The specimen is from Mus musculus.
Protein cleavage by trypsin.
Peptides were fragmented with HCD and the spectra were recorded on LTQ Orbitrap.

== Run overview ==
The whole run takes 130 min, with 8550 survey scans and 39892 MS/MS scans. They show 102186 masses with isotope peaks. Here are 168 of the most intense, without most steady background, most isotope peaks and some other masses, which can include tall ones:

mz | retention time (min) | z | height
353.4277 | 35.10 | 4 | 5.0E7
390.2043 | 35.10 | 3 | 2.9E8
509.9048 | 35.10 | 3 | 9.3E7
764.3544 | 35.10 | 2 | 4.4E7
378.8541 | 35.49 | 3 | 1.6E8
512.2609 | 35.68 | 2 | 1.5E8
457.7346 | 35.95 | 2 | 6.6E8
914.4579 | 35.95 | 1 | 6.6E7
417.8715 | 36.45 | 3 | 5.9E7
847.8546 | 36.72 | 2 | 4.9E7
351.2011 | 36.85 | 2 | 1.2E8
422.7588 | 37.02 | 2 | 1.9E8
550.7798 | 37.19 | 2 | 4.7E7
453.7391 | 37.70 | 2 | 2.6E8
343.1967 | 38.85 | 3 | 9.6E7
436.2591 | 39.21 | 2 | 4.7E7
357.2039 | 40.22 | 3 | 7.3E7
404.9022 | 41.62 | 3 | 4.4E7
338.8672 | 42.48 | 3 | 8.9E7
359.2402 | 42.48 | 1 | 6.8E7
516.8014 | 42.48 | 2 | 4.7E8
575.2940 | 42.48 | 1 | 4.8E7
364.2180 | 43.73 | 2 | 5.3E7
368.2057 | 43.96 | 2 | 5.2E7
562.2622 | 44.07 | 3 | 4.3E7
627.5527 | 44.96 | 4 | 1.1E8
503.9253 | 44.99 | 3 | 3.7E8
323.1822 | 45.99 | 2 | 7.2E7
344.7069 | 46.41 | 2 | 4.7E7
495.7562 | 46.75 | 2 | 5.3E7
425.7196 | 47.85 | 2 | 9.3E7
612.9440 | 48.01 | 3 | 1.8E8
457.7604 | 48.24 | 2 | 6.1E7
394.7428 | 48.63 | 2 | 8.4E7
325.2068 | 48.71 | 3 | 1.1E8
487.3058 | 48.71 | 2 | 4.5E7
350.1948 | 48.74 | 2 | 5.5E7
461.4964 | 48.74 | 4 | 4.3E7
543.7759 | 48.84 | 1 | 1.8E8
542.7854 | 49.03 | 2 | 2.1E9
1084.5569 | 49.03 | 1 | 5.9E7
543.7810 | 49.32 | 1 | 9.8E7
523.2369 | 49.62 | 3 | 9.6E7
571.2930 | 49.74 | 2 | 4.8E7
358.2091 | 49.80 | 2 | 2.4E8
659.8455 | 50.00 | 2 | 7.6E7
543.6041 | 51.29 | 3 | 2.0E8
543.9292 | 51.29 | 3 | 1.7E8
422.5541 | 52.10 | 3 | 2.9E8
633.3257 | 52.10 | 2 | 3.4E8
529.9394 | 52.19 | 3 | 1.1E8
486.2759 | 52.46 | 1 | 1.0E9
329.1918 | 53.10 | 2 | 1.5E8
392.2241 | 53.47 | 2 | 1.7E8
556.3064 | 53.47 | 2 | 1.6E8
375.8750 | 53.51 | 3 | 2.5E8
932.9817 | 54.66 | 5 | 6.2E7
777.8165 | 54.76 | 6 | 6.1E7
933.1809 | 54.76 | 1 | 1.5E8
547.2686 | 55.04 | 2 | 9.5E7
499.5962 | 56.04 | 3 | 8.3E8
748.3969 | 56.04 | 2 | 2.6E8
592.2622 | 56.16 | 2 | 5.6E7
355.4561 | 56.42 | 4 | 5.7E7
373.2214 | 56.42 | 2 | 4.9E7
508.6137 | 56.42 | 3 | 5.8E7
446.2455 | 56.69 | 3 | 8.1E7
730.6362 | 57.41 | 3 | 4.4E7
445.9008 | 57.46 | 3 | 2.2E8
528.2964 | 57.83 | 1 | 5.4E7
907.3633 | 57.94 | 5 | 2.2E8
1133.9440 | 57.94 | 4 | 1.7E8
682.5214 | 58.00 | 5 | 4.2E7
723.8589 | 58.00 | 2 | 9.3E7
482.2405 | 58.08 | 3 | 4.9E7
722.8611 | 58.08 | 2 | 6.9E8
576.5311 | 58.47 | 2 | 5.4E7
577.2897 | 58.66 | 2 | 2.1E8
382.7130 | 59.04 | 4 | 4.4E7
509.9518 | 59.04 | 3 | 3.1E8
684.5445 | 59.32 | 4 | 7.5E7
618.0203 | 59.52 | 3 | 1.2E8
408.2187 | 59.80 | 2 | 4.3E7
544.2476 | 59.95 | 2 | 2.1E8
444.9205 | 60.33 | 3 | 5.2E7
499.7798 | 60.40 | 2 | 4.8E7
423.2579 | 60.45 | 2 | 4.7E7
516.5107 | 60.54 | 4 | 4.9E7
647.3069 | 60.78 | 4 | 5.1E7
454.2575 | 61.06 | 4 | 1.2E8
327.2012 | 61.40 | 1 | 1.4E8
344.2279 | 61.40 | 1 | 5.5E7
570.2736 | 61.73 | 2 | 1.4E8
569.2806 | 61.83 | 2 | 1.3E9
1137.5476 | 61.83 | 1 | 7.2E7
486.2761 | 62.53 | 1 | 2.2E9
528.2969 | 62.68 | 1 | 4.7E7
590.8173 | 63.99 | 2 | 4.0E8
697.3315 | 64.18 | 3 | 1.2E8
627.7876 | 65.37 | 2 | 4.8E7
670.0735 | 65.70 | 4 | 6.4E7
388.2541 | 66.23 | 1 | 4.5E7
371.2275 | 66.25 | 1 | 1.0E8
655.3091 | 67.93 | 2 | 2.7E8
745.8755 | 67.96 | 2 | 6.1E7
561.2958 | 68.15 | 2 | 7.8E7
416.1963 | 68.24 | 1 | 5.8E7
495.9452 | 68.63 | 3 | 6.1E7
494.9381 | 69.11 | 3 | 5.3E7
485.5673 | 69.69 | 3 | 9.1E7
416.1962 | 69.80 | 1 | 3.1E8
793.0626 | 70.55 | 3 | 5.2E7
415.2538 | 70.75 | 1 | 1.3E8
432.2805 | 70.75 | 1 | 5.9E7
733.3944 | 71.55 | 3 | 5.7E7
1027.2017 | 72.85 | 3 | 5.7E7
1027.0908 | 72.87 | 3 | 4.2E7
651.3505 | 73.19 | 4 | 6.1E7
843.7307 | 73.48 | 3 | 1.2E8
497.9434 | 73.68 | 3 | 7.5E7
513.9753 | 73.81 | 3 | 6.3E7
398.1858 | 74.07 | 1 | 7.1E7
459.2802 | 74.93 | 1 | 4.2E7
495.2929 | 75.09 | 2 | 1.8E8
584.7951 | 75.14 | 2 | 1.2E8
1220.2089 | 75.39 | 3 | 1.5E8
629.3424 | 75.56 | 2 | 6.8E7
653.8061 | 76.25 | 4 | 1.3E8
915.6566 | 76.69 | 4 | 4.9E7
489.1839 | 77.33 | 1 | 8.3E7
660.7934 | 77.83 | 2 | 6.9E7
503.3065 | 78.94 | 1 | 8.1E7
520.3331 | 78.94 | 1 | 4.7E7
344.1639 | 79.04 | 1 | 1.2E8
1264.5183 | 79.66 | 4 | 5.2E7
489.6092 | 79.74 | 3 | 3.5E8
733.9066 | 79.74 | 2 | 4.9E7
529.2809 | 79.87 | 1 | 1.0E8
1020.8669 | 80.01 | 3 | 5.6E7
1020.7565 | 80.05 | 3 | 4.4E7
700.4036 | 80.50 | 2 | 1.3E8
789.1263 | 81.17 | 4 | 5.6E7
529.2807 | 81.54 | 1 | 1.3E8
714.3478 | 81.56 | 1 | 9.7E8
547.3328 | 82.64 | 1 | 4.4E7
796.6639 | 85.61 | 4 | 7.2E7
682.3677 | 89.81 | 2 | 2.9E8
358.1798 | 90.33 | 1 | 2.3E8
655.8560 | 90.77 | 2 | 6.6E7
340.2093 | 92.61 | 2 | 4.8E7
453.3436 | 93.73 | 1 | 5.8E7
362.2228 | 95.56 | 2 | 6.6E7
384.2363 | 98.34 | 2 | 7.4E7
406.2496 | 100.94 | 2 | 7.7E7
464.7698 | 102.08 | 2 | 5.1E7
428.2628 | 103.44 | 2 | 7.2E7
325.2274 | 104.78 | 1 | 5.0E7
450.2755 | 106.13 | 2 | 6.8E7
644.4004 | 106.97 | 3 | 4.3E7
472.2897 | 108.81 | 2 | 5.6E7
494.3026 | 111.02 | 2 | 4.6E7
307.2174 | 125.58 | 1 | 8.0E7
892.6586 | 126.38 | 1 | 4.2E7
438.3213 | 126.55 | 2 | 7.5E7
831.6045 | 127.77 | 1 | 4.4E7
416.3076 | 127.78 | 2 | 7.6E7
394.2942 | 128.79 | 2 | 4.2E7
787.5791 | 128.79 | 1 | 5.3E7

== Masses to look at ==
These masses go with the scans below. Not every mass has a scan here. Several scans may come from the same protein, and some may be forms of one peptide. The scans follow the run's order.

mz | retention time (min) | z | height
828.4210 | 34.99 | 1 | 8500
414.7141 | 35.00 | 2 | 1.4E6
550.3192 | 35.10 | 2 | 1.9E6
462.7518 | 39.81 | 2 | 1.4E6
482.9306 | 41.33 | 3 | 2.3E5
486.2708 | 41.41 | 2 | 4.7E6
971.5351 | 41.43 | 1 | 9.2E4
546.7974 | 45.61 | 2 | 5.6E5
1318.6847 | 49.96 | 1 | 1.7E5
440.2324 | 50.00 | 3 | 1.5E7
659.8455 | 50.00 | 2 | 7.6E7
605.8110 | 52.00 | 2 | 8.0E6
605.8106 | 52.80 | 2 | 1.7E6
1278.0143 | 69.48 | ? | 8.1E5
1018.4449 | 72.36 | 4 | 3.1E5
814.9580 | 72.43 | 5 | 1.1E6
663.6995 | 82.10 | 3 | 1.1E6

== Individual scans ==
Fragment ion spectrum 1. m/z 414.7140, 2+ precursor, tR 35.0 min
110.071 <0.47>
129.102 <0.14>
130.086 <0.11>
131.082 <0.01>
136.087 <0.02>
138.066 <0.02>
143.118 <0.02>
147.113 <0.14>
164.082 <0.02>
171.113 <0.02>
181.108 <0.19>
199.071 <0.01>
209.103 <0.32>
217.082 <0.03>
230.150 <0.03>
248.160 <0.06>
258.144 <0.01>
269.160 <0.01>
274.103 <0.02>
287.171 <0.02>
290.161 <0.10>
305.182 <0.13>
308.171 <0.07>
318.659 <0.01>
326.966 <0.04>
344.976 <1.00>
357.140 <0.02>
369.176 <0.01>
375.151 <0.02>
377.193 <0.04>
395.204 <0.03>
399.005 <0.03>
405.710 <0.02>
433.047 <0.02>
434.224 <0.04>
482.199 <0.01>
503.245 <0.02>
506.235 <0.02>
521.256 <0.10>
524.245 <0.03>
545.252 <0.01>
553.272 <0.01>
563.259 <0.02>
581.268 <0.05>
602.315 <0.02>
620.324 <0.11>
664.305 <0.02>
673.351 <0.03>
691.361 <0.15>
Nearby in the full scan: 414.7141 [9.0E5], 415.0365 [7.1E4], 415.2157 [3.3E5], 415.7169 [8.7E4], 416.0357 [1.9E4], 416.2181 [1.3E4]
Assignment: HAVSEGTK, confident, 99%
Assigned peaks: immonium H (110.07); y1-H2O (129.10); y1-NH3 (130.09); internal AV-CO (143.12); y1 (147.11); internal AV (171.11); a2 (181.11); internal SE-H2O (199.07); b2 (209.10); internal SE (217.08); y2-H2O (230.15); y2 (248.16); internal AVS (258.14); internal SEG (274.10); y3-H2O (287.17); b3-H2O (290.16); y3 (305.18); b3 (308.17); internal SEGT (375.15); b4-H2O (377.19); b4 (395.20); p-H2O^2 (405.71); y4 (434.22); y5-H2O (503.25); b5-H2O (506.24); y5 (521.26); b5 (524.25); a6 (553.27); b6-H2O (563.26); b6 (581.27); y6-H2O (602.32); y6 (620.32); b7-H2O (664.31); y7-H2O (673.35); y7 (691.36)

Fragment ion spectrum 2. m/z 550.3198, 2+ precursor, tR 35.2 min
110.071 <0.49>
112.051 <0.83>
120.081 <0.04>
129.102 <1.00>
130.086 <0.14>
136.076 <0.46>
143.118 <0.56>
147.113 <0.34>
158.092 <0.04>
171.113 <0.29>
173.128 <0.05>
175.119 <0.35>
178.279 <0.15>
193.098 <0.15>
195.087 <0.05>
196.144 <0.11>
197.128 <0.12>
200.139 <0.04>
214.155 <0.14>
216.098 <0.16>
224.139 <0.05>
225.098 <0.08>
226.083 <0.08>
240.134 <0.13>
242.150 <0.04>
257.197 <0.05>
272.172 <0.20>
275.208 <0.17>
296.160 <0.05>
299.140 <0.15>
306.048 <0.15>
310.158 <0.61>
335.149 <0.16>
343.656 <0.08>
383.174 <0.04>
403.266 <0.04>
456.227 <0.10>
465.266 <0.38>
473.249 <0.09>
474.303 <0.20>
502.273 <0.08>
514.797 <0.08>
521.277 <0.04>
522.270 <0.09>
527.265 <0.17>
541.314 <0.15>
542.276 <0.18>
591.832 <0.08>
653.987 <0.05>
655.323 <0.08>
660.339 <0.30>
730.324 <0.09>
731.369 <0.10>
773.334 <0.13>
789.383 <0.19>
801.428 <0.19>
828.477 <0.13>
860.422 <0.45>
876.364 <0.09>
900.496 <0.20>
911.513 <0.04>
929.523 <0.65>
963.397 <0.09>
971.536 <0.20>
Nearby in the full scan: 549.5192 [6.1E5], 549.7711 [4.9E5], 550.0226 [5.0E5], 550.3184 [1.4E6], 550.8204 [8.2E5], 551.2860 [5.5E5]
Assignment: unknown

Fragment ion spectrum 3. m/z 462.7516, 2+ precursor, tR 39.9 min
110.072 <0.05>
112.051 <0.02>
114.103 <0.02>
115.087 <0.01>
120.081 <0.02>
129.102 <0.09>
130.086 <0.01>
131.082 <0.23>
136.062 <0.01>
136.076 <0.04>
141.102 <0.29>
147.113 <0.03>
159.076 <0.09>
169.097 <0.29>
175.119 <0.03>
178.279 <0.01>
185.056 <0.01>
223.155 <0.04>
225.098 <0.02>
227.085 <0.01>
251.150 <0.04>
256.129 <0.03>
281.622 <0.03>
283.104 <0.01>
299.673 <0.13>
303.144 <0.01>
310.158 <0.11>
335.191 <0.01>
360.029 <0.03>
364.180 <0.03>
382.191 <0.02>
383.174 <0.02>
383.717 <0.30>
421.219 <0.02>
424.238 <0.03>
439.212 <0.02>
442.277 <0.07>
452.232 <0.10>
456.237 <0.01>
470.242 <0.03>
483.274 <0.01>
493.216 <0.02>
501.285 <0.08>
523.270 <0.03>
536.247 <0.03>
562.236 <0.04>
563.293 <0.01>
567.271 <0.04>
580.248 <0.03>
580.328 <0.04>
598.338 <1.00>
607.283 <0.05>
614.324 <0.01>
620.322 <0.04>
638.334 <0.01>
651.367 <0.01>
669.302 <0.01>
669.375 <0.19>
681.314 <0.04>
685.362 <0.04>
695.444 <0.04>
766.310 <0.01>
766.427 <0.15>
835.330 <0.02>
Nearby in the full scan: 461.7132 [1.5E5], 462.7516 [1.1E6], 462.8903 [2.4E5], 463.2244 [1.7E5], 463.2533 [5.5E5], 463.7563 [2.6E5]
Assignment: SAPAPK(bio)K, fairly confident, 90%
Assigned peaks: y1-H2O (129.10); y1-NH3 (130.09); a2 (131.08); internal AP-CO (141.10); y1 (147.11); b2 (159.08); internal AP (169.10); b3 (256.13); y4^2 (335.19); y5^2 (383.72); internal PK(bio)-CO (424.24); internal PK(bio) (452.23); y2-H2O (483.27); y2 (501.29); internal APK(bio) (523.27); y3-H2O (580.33); y3 (598.34); internal PAPK(bio) (620.32); y4-H2O (651.37); y4 (669.38); y5 (766.43)

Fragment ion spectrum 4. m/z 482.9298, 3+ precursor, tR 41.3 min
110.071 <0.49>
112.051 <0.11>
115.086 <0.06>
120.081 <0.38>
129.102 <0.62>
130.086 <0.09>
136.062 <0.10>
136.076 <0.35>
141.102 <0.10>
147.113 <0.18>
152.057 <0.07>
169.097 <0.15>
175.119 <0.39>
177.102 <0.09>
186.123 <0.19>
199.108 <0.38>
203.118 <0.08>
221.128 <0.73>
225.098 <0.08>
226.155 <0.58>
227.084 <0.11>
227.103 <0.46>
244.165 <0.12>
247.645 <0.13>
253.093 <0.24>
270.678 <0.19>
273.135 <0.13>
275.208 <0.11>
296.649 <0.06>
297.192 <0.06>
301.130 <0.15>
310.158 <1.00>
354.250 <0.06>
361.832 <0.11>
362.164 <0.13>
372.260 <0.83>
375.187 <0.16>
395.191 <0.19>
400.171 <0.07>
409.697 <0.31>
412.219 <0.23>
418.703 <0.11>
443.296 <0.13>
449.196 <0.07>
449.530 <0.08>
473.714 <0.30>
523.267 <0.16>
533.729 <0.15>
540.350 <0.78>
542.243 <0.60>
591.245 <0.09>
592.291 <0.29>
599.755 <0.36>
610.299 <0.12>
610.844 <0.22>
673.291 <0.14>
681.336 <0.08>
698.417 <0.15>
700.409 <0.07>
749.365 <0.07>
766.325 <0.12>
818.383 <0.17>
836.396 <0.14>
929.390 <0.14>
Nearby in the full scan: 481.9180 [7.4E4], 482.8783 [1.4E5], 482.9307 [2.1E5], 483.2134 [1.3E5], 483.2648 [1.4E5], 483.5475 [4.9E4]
Assignment: PEPAK(bio)SAPAPKK, fairly confident, 90%
Assigned peaks: y1-H2O (129.10); y1-NH3 (130.09); y1 (147.11); a2 (199.11); b2 (227.10); y5^2 (270.68); y2 (275.21); internal APK (297.19); y3-H2O (354.25); y3 (372.26); b5^2 (375.19); b4 (395.19); b6-H2O^2 (409.70); b6^2 (418.70); y4 (443.30); internal PAK(bio) (523.27); y5 (540.35); internal PAK(bio)S (610.30); y10^2 (610.84); internal PAK(bio)SA (681.34); y7 (698.42); b5 (749.37); b6-H2O (818.38); b6 (836.40)

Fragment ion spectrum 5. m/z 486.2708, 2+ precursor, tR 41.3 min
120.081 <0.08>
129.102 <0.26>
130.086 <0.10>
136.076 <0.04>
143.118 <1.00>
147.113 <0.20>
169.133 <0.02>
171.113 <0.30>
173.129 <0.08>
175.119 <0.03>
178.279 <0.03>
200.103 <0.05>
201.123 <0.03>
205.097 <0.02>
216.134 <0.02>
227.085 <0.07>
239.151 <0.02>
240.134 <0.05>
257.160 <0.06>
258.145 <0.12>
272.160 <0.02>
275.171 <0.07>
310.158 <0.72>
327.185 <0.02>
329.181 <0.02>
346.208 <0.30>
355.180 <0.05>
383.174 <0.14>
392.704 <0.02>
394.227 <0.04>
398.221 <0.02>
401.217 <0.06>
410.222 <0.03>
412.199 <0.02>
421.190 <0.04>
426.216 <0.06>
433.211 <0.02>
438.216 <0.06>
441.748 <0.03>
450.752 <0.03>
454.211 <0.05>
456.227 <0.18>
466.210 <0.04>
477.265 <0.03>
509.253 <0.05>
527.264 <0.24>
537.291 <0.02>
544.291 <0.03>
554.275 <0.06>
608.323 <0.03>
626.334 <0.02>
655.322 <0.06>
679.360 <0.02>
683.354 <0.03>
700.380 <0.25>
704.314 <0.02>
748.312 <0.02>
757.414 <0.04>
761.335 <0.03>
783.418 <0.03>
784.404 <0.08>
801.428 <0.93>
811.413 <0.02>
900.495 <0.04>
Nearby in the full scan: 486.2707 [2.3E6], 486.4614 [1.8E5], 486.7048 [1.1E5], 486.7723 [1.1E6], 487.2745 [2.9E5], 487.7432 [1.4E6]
Assignment: AVTK(bio)AQK, fairly confident, 90%
Assigned peaks: y1-H2O (129.10); y1-NH3 (130.09); a2 (143.12); y1 (147.11); b2 (171.11); internal VT-CO (173.13); internal AQ (200.10); internal VT (201.12); y2-H2O (257.16); y2-NH3 (258.15); b3 (272.16); y2 (275.17); y3-NH3 (329.18); y3 (346.21); y5-NH3^2 (392.70); internal K(bio)A-CO (398.22); y5^2 (401.22); internal K(bio)A (426.22); internal TK(bio)-H2O (438.22); y6-H2O^2 (441.75); y6^2 (450.75); internal TK(bio) (456.23); p-H2O^2 (477.27); internal TK(bio)A-H2O (509.25); internal TK(bio)A (527.26); internal K(bio)AQ (554.28); b4-H2O (608.32); b4 (626.33); internal TK(bio)AQ (655.32); b5-H2O (679.36); y4-NH3 (683.35); y4 (700.38); y5-H2O (783.42); y5-NH3 (784.40); y5 (801.43); y6 (900.50)

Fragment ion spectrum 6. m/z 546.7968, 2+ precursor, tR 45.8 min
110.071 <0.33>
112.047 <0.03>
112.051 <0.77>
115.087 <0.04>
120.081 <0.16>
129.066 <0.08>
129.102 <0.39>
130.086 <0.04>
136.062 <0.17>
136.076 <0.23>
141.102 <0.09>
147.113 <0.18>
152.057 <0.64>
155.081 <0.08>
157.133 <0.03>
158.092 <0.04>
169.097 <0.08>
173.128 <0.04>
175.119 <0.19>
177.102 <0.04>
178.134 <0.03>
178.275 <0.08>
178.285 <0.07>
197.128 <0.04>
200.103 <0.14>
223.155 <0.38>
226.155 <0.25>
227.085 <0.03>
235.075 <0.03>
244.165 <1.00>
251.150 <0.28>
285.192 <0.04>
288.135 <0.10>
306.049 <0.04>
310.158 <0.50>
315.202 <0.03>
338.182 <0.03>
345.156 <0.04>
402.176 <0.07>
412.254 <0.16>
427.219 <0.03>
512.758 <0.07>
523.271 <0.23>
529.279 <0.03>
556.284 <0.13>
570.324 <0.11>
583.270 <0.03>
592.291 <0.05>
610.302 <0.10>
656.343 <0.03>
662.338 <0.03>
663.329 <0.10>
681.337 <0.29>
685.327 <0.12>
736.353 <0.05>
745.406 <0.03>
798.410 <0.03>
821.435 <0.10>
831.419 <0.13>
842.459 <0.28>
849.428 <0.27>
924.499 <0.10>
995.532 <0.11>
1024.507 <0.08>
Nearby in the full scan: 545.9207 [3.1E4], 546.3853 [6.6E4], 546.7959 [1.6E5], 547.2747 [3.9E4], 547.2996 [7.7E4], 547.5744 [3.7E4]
Assignment: PAK(bio)SAPAPK, fairly confident, 90%
Assigned peaks: y1-H2O (129.10); y1-NH3 (130.09); a2 (141.10); y1 (147.11); b2 (169.10); y2-H2O (226.16); y2 (244.17); y3 (315.20); y4 (412.25); b3 (523.27); y6 (570.32); b4-H2O (592.29); b4 (610.30); b5-H2O (663.33); b5 (681.34); a7 (821.44); b7-H2O (831.42); b7 (849.43); y7 (924.50); y8 (995.53)

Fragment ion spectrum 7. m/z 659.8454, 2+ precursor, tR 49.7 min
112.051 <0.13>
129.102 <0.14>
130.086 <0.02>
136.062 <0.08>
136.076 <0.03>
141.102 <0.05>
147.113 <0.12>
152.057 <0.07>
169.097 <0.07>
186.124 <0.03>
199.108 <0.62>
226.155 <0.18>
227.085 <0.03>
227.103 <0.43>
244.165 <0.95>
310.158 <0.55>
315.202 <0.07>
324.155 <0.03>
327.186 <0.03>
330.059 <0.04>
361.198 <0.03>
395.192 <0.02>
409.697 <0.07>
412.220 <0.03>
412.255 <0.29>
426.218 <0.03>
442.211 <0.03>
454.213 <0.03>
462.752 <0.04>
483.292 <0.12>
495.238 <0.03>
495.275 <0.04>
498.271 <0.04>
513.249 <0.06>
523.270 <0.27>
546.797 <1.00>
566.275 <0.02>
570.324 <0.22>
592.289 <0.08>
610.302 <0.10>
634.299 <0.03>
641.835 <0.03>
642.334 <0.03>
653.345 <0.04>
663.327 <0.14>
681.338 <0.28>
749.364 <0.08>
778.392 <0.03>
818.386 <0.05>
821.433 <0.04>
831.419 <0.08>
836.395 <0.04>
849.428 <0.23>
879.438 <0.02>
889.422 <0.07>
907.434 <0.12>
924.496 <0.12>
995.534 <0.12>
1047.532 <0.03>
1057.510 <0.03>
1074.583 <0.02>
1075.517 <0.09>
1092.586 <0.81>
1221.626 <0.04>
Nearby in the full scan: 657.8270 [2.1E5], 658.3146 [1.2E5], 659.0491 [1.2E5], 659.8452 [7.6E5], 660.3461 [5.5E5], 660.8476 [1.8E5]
Against scan 4, this peptide measures about 128.09 Da lighter. Recurring here: scan 4's b2, b4, b5, b6 and y1. Moved by the same mass, divided by the ion's charge: that scan's y3 to 244.17 (y2 here), y4 to 315.20 (y3 here), y5 to 412.26 (y4 here), y7 to 570.32 (y6 here), y10^2 to 546.80 (y9^2 here).
Assignment: PEPAK(bio)SAPAPK, fairly confident, 90%
Assigned peaks: y1-H2O (129.10); y1-NH3 (130.09); internal PA-CO (141.10); y1 (147.11); internal PA (169.10); a2 (199.11); y2-H2O (226.16); b2 (227.10); y2 (244.17); y3 (315.20); b3 (324.16); b4 (395.19); b6-H2O^2 (409.70); y4 (412.26); internal AK(bio) (426.22); internal K(bio)S (442.21); y7^2 (462.75); y5 (483.29); internal AK(bio)S-H2O (495.24); y8^2 (498.27); internal AK(bio)S (513.25); internal PAK(bio) (523.27); y9^2 (546.80); y6 (570.32); internal PAK(bio)S (610.30); internal PAK(bio)SA (681.34); b5 (749.36); internal PAK(bio)SAP (778.39); b6-H2O (818.39); b6 (836.40); a7 (879.44); b7-H2O (889.42); b7 (907.43); y7 (924.50); y8 (995.53); a9 (1047.53); b9-H2O (1057.51); y9-H2O (1074.58); b9 (1075.52); y9 (1092.59); y10 (1221.63)

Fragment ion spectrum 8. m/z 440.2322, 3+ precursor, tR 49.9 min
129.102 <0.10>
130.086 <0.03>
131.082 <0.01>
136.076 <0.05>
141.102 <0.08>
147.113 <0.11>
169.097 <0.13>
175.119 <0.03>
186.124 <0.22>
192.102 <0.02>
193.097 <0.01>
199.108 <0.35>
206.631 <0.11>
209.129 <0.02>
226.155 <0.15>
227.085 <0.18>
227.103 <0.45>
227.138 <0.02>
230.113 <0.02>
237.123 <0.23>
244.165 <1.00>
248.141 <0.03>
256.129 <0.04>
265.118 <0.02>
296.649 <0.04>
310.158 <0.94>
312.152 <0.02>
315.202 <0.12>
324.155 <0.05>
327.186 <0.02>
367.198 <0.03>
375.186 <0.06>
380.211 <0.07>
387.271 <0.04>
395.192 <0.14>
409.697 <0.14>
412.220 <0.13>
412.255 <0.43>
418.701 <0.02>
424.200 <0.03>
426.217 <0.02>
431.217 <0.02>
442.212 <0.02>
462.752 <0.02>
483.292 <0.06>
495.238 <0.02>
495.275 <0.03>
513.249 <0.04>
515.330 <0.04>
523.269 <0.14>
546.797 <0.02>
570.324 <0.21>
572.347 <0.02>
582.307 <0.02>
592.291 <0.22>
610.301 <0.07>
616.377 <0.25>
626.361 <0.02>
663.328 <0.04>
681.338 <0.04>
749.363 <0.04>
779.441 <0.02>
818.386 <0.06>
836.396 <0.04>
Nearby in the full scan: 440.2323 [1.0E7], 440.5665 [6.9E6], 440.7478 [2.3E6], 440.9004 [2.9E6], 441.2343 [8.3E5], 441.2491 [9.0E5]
The same neutral mass as scan 7, in a different charge state and at about the same time. The peaks in common include scan 7's y1, y2, y3, y4, y5, y6, y7^2 and y9^2.
Assignment: PEPAK(bio)SAPAPK, fairly confident, 90%
Assigned peaks: y1-H2O (129.10); y1-NH3 (130.09); internal PA-CO (141.10); y1 (147.11); internal PA (169.10); a2 (199.11); y4^2 (206.63); y2-H2O (226.16); b2 (227.10); y2-NH3 (227.14); y2 (244.17); internal SAP (256.13); y3 (315.20); b3 (324.16); a4 (367.20); b5^2 (375.19); b4 (395.19); b6-H2O^2 (409.70); y4 (412.26); b6^2 (418.70); internal K(bio)S-H2O (424.20); internal AK(bio) (426.22); internal K(bio)S (442.21); y7^2 (462.75); y5 (483.29); internal AK(bio)S-H2O (495.24); internal AK(bio)S (513.25); internal PAK(bio) (523.27); y9^2 (546.80); y6 (570.32); internal PAK(bio)S (610.30); internal PAK(bio)SA (681.34); b5 (749.36); b6-H2O (818.39); b6 (836.40)

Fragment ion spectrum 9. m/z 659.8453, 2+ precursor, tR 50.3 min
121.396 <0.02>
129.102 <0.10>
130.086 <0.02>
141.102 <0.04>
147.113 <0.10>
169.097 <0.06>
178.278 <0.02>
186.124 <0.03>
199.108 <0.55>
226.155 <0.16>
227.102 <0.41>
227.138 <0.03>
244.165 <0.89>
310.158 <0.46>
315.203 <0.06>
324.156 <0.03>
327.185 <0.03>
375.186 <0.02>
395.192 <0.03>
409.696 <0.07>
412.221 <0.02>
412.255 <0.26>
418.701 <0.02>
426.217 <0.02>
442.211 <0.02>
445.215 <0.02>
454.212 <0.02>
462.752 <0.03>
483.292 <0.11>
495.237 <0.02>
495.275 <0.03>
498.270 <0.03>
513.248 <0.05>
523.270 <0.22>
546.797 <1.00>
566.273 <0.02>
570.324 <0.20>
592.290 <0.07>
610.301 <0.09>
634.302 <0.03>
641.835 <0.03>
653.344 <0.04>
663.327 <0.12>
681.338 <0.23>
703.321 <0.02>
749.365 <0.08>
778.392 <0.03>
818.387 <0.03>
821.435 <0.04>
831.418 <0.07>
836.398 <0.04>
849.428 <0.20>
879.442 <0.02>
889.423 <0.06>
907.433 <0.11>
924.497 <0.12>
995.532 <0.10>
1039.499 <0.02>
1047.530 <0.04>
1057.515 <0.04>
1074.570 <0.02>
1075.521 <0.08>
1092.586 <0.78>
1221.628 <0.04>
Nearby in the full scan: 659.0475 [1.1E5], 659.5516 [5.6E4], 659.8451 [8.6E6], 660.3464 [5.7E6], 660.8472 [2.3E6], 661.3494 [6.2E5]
Same precursor as scan 7. Shared peaks include scan 7's y6, y7, y7^2, y8, y8^2, y9, y9^2 and y10.
Assignment: PEPAK(bio)SAPAPK, fairly confident, 90%
Assigned peaks: y1-H2O (129.10); y1-NH3 (130.09); internal PA-CO (141.10); y1 (147.11); internal PA (169.10); a2 (199.11); y2-H2O (226.16); b2 (227.10); y2-NH3 (227.14); y2 (244.17); y3 (315.20); b3 (324.16); b5^2 (375.19); b4 (395.19); b6-H2O^2 (409.70); y4 (412.26); b6^2 (418.70); internal AK(bio) (426.22); internal K(bio)S (442.21); b7-H2O^2 (445.22); y7^2 (462.75); y5 (483.29); internal AK(bio)S-H2O (495.24); y8^2 (498.27); internal AK(bio)S (513.25); internal PAK(bio) (523.27); y9^2 (546.80); y6 (570.32); internal PAK(bio)S (610.30); internal PAK(bio)SA (681.34); b5 (749.37); internal PAK(bio)SAP (778.39); b6-H2O (818.39); b6 (836.40); a7 (879.44); b7-H2O (889.42); b7 (907.43); y7 (924.50); y8 (995.53); a9 (1047.53); b9-H2O (1057.52); y9-H2O (1074.57); b9 (1075.52); y9 (1092.59); y10 (1221.63)

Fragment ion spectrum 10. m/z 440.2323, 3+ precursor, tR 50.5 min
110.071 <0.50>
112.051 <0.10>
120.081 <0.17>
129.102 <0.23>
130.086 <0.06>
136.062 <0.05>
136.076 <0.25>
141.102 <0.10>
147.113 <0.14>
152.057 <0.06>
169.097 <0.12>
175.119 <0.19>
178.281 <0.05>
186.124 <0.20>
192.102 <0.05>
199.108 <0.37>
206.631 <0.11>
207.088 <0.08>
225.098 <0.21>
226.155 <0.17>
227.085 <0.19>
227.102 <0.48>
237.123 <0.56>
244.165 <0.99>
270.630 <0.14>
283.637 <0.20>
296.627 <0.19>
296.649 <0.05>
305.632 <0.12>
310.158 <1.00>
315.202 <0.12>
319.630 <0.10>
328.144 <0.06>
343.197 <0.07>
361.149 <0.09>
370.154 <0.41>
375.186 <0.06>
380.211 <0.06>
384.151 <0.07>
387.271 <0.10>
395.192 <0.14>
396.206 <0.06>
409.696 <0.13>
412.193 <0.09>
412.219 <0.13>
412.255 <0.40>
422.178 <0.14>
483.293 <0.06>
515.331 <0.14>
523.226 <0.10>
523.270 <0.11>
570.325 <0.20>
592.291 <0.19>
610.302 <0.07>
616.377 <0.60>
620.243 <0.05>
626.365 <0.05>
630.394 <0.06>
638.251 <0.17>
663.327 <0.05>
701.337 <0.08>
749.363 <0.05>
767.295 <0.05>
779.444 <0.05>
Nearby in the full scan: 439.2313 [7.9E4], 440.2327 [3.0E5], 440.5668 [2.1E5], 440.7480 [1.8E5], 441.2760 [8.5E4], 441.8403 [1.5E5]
The same precursor as scan 8. The peaks in common include that scan's b5^2, y1, y2, y3, y4, y4^2, y5 and y6.
Assignment: PEPAK(bio)SAPAPK, fairly confident, 90%
Assigned peaks: y1-H2O (129.10); y1-NH3 (130.09); y1 (147.11); a2 (199.11); y4^2 (206.63); y2-H2O (226.16); b2 (227.10); y2 (244.17); y3 (315.20); b5^2 (375.19); b4 (395.19); b6-H2O^2 (409.70); y4 (412.26); y5 (483.29); internal PAK(bio) (523.27); y6 (570.33); internal PAK(bio)S (610.30); b5 (749.36)

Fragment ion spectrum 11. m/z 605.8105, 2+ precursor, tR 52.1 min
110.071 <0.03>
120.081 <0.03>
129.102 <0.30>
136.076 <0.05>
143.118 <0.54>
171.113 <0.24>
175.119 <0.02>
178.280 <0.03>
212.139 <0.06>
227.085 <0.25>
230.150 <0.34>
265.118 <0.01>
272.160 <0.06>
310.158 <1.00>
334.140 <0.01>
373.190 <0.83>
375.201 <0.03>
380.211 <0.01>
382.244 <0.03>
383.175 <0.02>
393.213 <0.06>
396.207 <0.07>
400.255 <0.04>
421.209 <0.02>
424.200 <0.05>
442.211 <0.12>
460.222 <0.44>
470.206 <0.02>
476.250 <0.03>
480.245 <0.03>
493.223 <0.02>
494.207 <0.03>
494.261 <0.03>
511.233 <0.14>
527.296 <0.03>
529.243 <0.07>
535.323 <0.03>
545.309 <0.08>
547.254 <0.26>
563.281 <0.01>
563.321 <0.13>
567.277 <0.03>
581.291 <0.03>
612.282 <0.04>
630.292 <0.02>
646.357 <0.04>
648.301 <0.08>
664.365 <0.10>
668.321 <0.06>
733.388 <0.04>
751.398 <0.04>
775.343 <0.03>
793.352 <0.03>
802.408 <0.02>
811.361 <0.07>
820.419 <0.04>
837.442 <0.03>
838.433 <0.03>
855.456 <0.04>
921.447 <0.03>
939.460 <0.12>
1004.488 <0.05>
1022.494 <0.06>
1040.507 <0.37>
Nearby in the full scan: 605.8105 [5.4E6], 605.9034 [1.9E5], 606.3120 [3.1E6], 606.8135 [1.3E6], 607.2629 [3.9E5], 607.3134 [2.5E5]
Assignment: unknown

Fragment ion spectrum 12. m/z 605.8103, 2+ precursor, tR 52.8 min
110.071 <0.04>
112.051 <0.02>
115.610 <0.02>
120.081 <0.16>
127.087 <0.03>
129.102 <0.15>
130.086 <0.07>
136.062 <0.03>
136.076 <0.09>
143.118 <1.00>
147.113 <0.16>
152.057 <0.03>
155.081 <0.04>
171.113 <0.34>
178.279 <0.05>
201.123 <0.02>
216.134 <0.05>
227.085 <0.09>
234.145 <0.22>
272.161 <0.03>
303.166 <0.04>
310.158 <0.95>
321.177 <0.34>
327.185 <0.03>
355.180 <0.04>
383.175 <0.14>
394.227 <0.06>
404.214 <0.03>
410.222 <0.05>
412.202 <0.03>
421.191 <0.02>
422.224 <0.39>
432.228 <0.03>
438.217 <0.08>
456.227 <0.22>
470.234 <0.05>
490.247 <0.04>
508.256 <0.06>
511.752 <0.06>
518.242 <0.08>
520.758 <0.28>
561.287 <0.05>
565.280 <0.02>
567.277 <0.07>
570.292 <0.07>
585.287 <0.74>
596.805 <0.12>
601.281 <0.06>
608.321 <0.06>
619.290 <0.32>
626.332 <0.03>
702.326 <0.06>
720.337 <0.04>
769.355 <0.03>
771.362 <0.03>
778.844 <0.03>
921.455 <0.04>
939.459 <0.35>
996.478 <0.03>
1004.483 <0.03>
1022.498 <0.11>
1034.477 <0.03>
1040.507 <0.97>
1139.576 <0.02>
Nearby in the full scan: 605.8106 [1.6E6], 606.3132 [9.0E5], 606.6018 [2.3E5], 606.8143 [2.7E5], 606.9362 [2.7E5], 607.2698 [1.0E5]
Assignment: AVTK(bio)YTSSK, fairly confident, 90%
Assigned peaks: y1-H2O (129.10); y1-NH3 (130.09); immonium Y (136.08); a2 (143.12); y1 (147.11); b2 (171.11); internal VT (201.12); y2-H2O (216.13); y2 (234.15); b3 (272.16); y3-H2O (303.17); y3 (321.18); y4-H2O (404.21); y4 (422.22); internal TK(bio)-H2O (438.22); internal TK(bio) (456.23); y6^2 (470.23); internal K(bio)Y-CO (490.25); y7-H2O^2 (511.75); internal K(bio)Y (518.24); y7^2 (520.76); y8-H2O^2 (561.29); y5-H2O (567.28); y8^2 (570.29); y5 (585.29); p-H2O^2 (596.81); internal TK(bio)Y-H2O (601.28); b4-H2O (608.32); internal TK(bio)Y (619.29); b4 (626.33); internal TK(bio)YT (720.34); y6-H2O (921.46); y6 (939.46); y7-H2O (1022.50); y7 (1040.51); y8 (1139.58)

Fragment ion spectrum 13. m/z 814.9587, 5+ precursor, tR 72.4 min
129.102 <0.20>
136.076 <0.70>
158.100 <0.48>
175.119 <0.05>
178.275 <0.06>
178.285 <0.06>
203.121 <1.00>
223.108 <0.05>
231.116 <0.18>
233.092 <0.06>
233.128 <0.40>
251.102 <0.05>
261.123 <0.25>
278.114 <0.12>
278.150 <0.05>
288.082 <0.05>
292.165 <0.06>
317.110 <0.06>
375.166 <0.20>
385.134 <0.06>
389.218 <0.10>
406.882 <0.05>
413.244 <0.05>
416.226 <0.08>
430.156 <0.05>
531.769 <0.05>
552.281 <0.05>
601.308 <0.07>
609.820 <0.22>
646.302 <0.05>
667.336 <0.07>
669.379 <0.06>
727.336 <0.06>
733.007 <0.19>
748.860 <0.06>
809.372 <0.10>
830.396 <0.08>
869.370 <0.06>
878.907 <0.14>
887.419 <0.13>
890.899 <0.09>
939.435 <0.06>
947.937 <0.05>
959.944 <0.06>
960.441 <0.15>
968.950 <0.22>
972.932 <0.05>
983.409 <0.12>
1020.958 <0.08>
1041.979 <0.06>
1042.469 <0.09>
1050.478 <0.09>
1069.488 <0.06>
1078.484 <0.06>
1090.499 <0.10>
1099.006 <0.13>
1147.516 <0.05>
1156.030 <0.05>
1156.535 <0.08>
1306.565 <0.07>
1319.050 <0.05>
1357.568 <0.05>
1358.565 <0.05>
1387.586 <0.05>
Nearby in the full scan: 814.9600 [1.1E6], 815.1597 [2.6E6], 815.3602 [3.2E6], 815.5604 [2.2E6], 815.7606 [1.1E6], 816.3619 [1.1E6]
Assignment: MVGDDPYNPYKYSDDNPYYNYYDTYERPRPGSR, fairly confident, 90%
Assigned peaks: immonium Y (136.08); y1 (175.12); a2 (203.12); internal YS-CO (223.11); b2 (231.12); internal YS-H2O (233.09); internal PY-CO (233.13); internal YS (251.10); internal PY (261.12); internal YN (278.11); y5-NH3^2 (278.15); internal GDD (288.08); internal YK (292.17); internal PYN (375.17); internal GDDP (385.13); internal PYK (389.22); y10^3 (406.88); y7^2 (413.24); y4 (416.23); internal PYKY (552.28); y10-NH3^2 (601.31); y10^2 (609.82); y15^3 (646.30); y11^2 (667.34); y6 (669.38); y17^3 (733.01); y12^2 (748.86); y19^3 (809.37); y13^2 (830.40); y14-NH3^2 (878.91); y14^2 (887.42); y15-H2O^2 (959.94); y15-NH3^2 (960.44); y15^2 (968.95); y16^2 (1050.48); y17-NH3^2 (1090.50); y17^2 (1099.01); y18-NH3^2 (1147.52); y18^2 (1156.03); y18^2 M+1 (1156.54); y22-NH3^2 (1387.59)

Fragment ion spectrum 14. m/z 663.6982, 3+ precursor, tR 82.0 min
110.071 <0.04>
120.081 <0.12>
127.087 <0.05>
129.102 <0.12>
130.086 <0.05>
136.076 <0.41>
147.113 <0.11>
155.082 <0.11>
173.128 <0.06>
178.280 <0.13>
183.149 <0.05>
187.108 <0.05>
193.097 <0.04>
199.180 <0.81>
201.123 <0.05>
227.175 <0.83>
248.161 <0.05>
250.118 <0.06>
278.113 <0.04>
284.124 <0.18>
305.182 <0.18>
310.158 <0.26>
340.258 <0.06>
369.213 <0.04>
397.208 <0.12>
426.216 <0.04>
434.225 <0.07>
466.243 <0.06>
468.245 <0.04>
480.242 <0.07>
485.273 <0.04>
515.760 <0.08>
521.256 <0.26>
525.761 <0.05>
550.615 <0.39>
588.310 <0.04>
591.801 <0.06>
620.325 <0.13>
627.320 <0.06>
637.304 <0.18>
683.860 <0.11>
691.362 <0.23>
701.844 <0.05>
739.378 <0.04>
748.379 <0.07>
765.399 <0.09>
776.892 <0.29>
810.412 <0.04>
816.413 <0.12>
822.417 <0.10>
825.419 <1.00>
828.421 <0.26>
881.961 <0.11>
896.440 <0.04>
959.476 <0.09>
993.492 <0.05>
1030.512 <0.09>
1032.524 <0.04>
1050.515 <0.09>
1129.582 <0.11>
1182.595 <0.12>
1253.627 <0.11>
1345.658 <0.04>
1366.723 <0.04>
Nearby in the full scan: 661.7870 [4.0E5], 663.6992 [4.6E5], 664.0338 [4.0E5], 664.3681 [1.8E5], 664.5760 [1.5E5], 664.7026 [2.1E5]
Against scan 1, this peptide measures about 1160.66 Da heavier. Shared peaks include scan 1's y1, y2, y3, y4, y5, y6 and y7.
Assignment: LLLPGELAK(bio)HAVSEGTK, fairly confident, 90%
Assigned peaks: immonium H (110.07); internal PG-CO (127.09); y1-H2O (129.10); y1-NH3 (130.09); y1 (147.11); internal PG (155.08); internal VS (187.11); a2 (199.18); b2 (227.18); y2 (248.16); internal PGE (284.12); y3 (305.18); b3 (340.26); internal LPGE (397.21); internal AK(bio) (426.22); y4 (434.23); internal PGELA (468.25); y5 (521.26); y14^3 (550.62); y15^3 (588.31); y9^2 (591.80); y6 (620.33); y10^2 (627.32); y11^2 (683.86); y7 (691.36); y12-H2O^2 (739.38); y12^2 (748.38); y13^2 (776.89); y8-H2O (810.41); y14-H2O^2 (816.41); internal PGELAK(bio) (822.42); y14^2 (825.42); y8 (828.42); y15^2 (881.96); y9 (1182.60); y10 (1253.63); y11 (1366.72)

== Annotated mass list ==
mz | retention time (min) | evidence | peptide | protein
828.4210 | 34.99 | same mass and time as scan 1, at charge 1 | HAVSEGTK | H2bc4 (or a close relative)
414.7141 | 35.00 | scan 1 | HAVSEGTK | H2bc4 (or a close relative)
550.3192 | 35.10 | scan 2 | unknown | -
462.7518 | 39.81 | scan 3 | SAPAPK(bio)K | H2bc4 (or a close relative)
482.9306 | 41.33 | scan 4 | PEPAK(bio)SAPAPKK | H2bc4 (or a close relative)
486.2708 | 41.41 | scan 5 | AVTK(bio)AQK | H2bc4 (or a close relative)
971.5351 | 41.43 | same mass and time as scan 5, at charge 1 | AVTK(bio)AQK | H2bc4 (or a close relative)
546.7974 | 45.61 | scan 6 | PAK(bio)SAPAPK | H2bc4 (or a close relative)
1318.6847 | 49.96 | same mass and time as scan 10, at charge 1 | PEPAK(bio)SAPAPK | H2bc4 (or a close relative)
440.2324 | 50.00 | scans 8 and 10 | PEPAK(bio)SAPAPK | H2bc4 (or a close relative)
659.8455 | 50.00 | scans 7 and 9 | PEPAK(bio)SAPAPK | H2bc4 (or a close relative)
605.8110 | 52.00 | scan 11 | unknown | -
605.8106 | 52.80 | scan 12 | AVTK(bio)YTSSK | H2bc4 (or a close relative)
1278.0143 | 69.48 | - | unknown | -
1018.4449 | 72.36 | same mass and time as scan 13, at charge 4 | MVGDDPYNPYKYSDDNPYYNYYDTYERPRPGSR | Lox
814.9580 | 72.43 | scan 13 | MVGDDPYNPYKYSDDNPYYNYYDTYERPRPGSR | Lox
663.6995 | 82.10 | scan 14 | LLLPGELAK(bio)HAVSEGTK | H2bc4 (or a close relative)

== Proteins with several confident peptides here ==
- Scans 1, 3, 4, 5, 6, 7, 8, 9, 10, 12 and 14: 8 peptides of Histone H2B type 1-C/E/G (H2bc4, Q6ZWY9). These scans cover residues 2-13, 18-24 and 101-126 of its 126 residues. Each could also come from a close relative.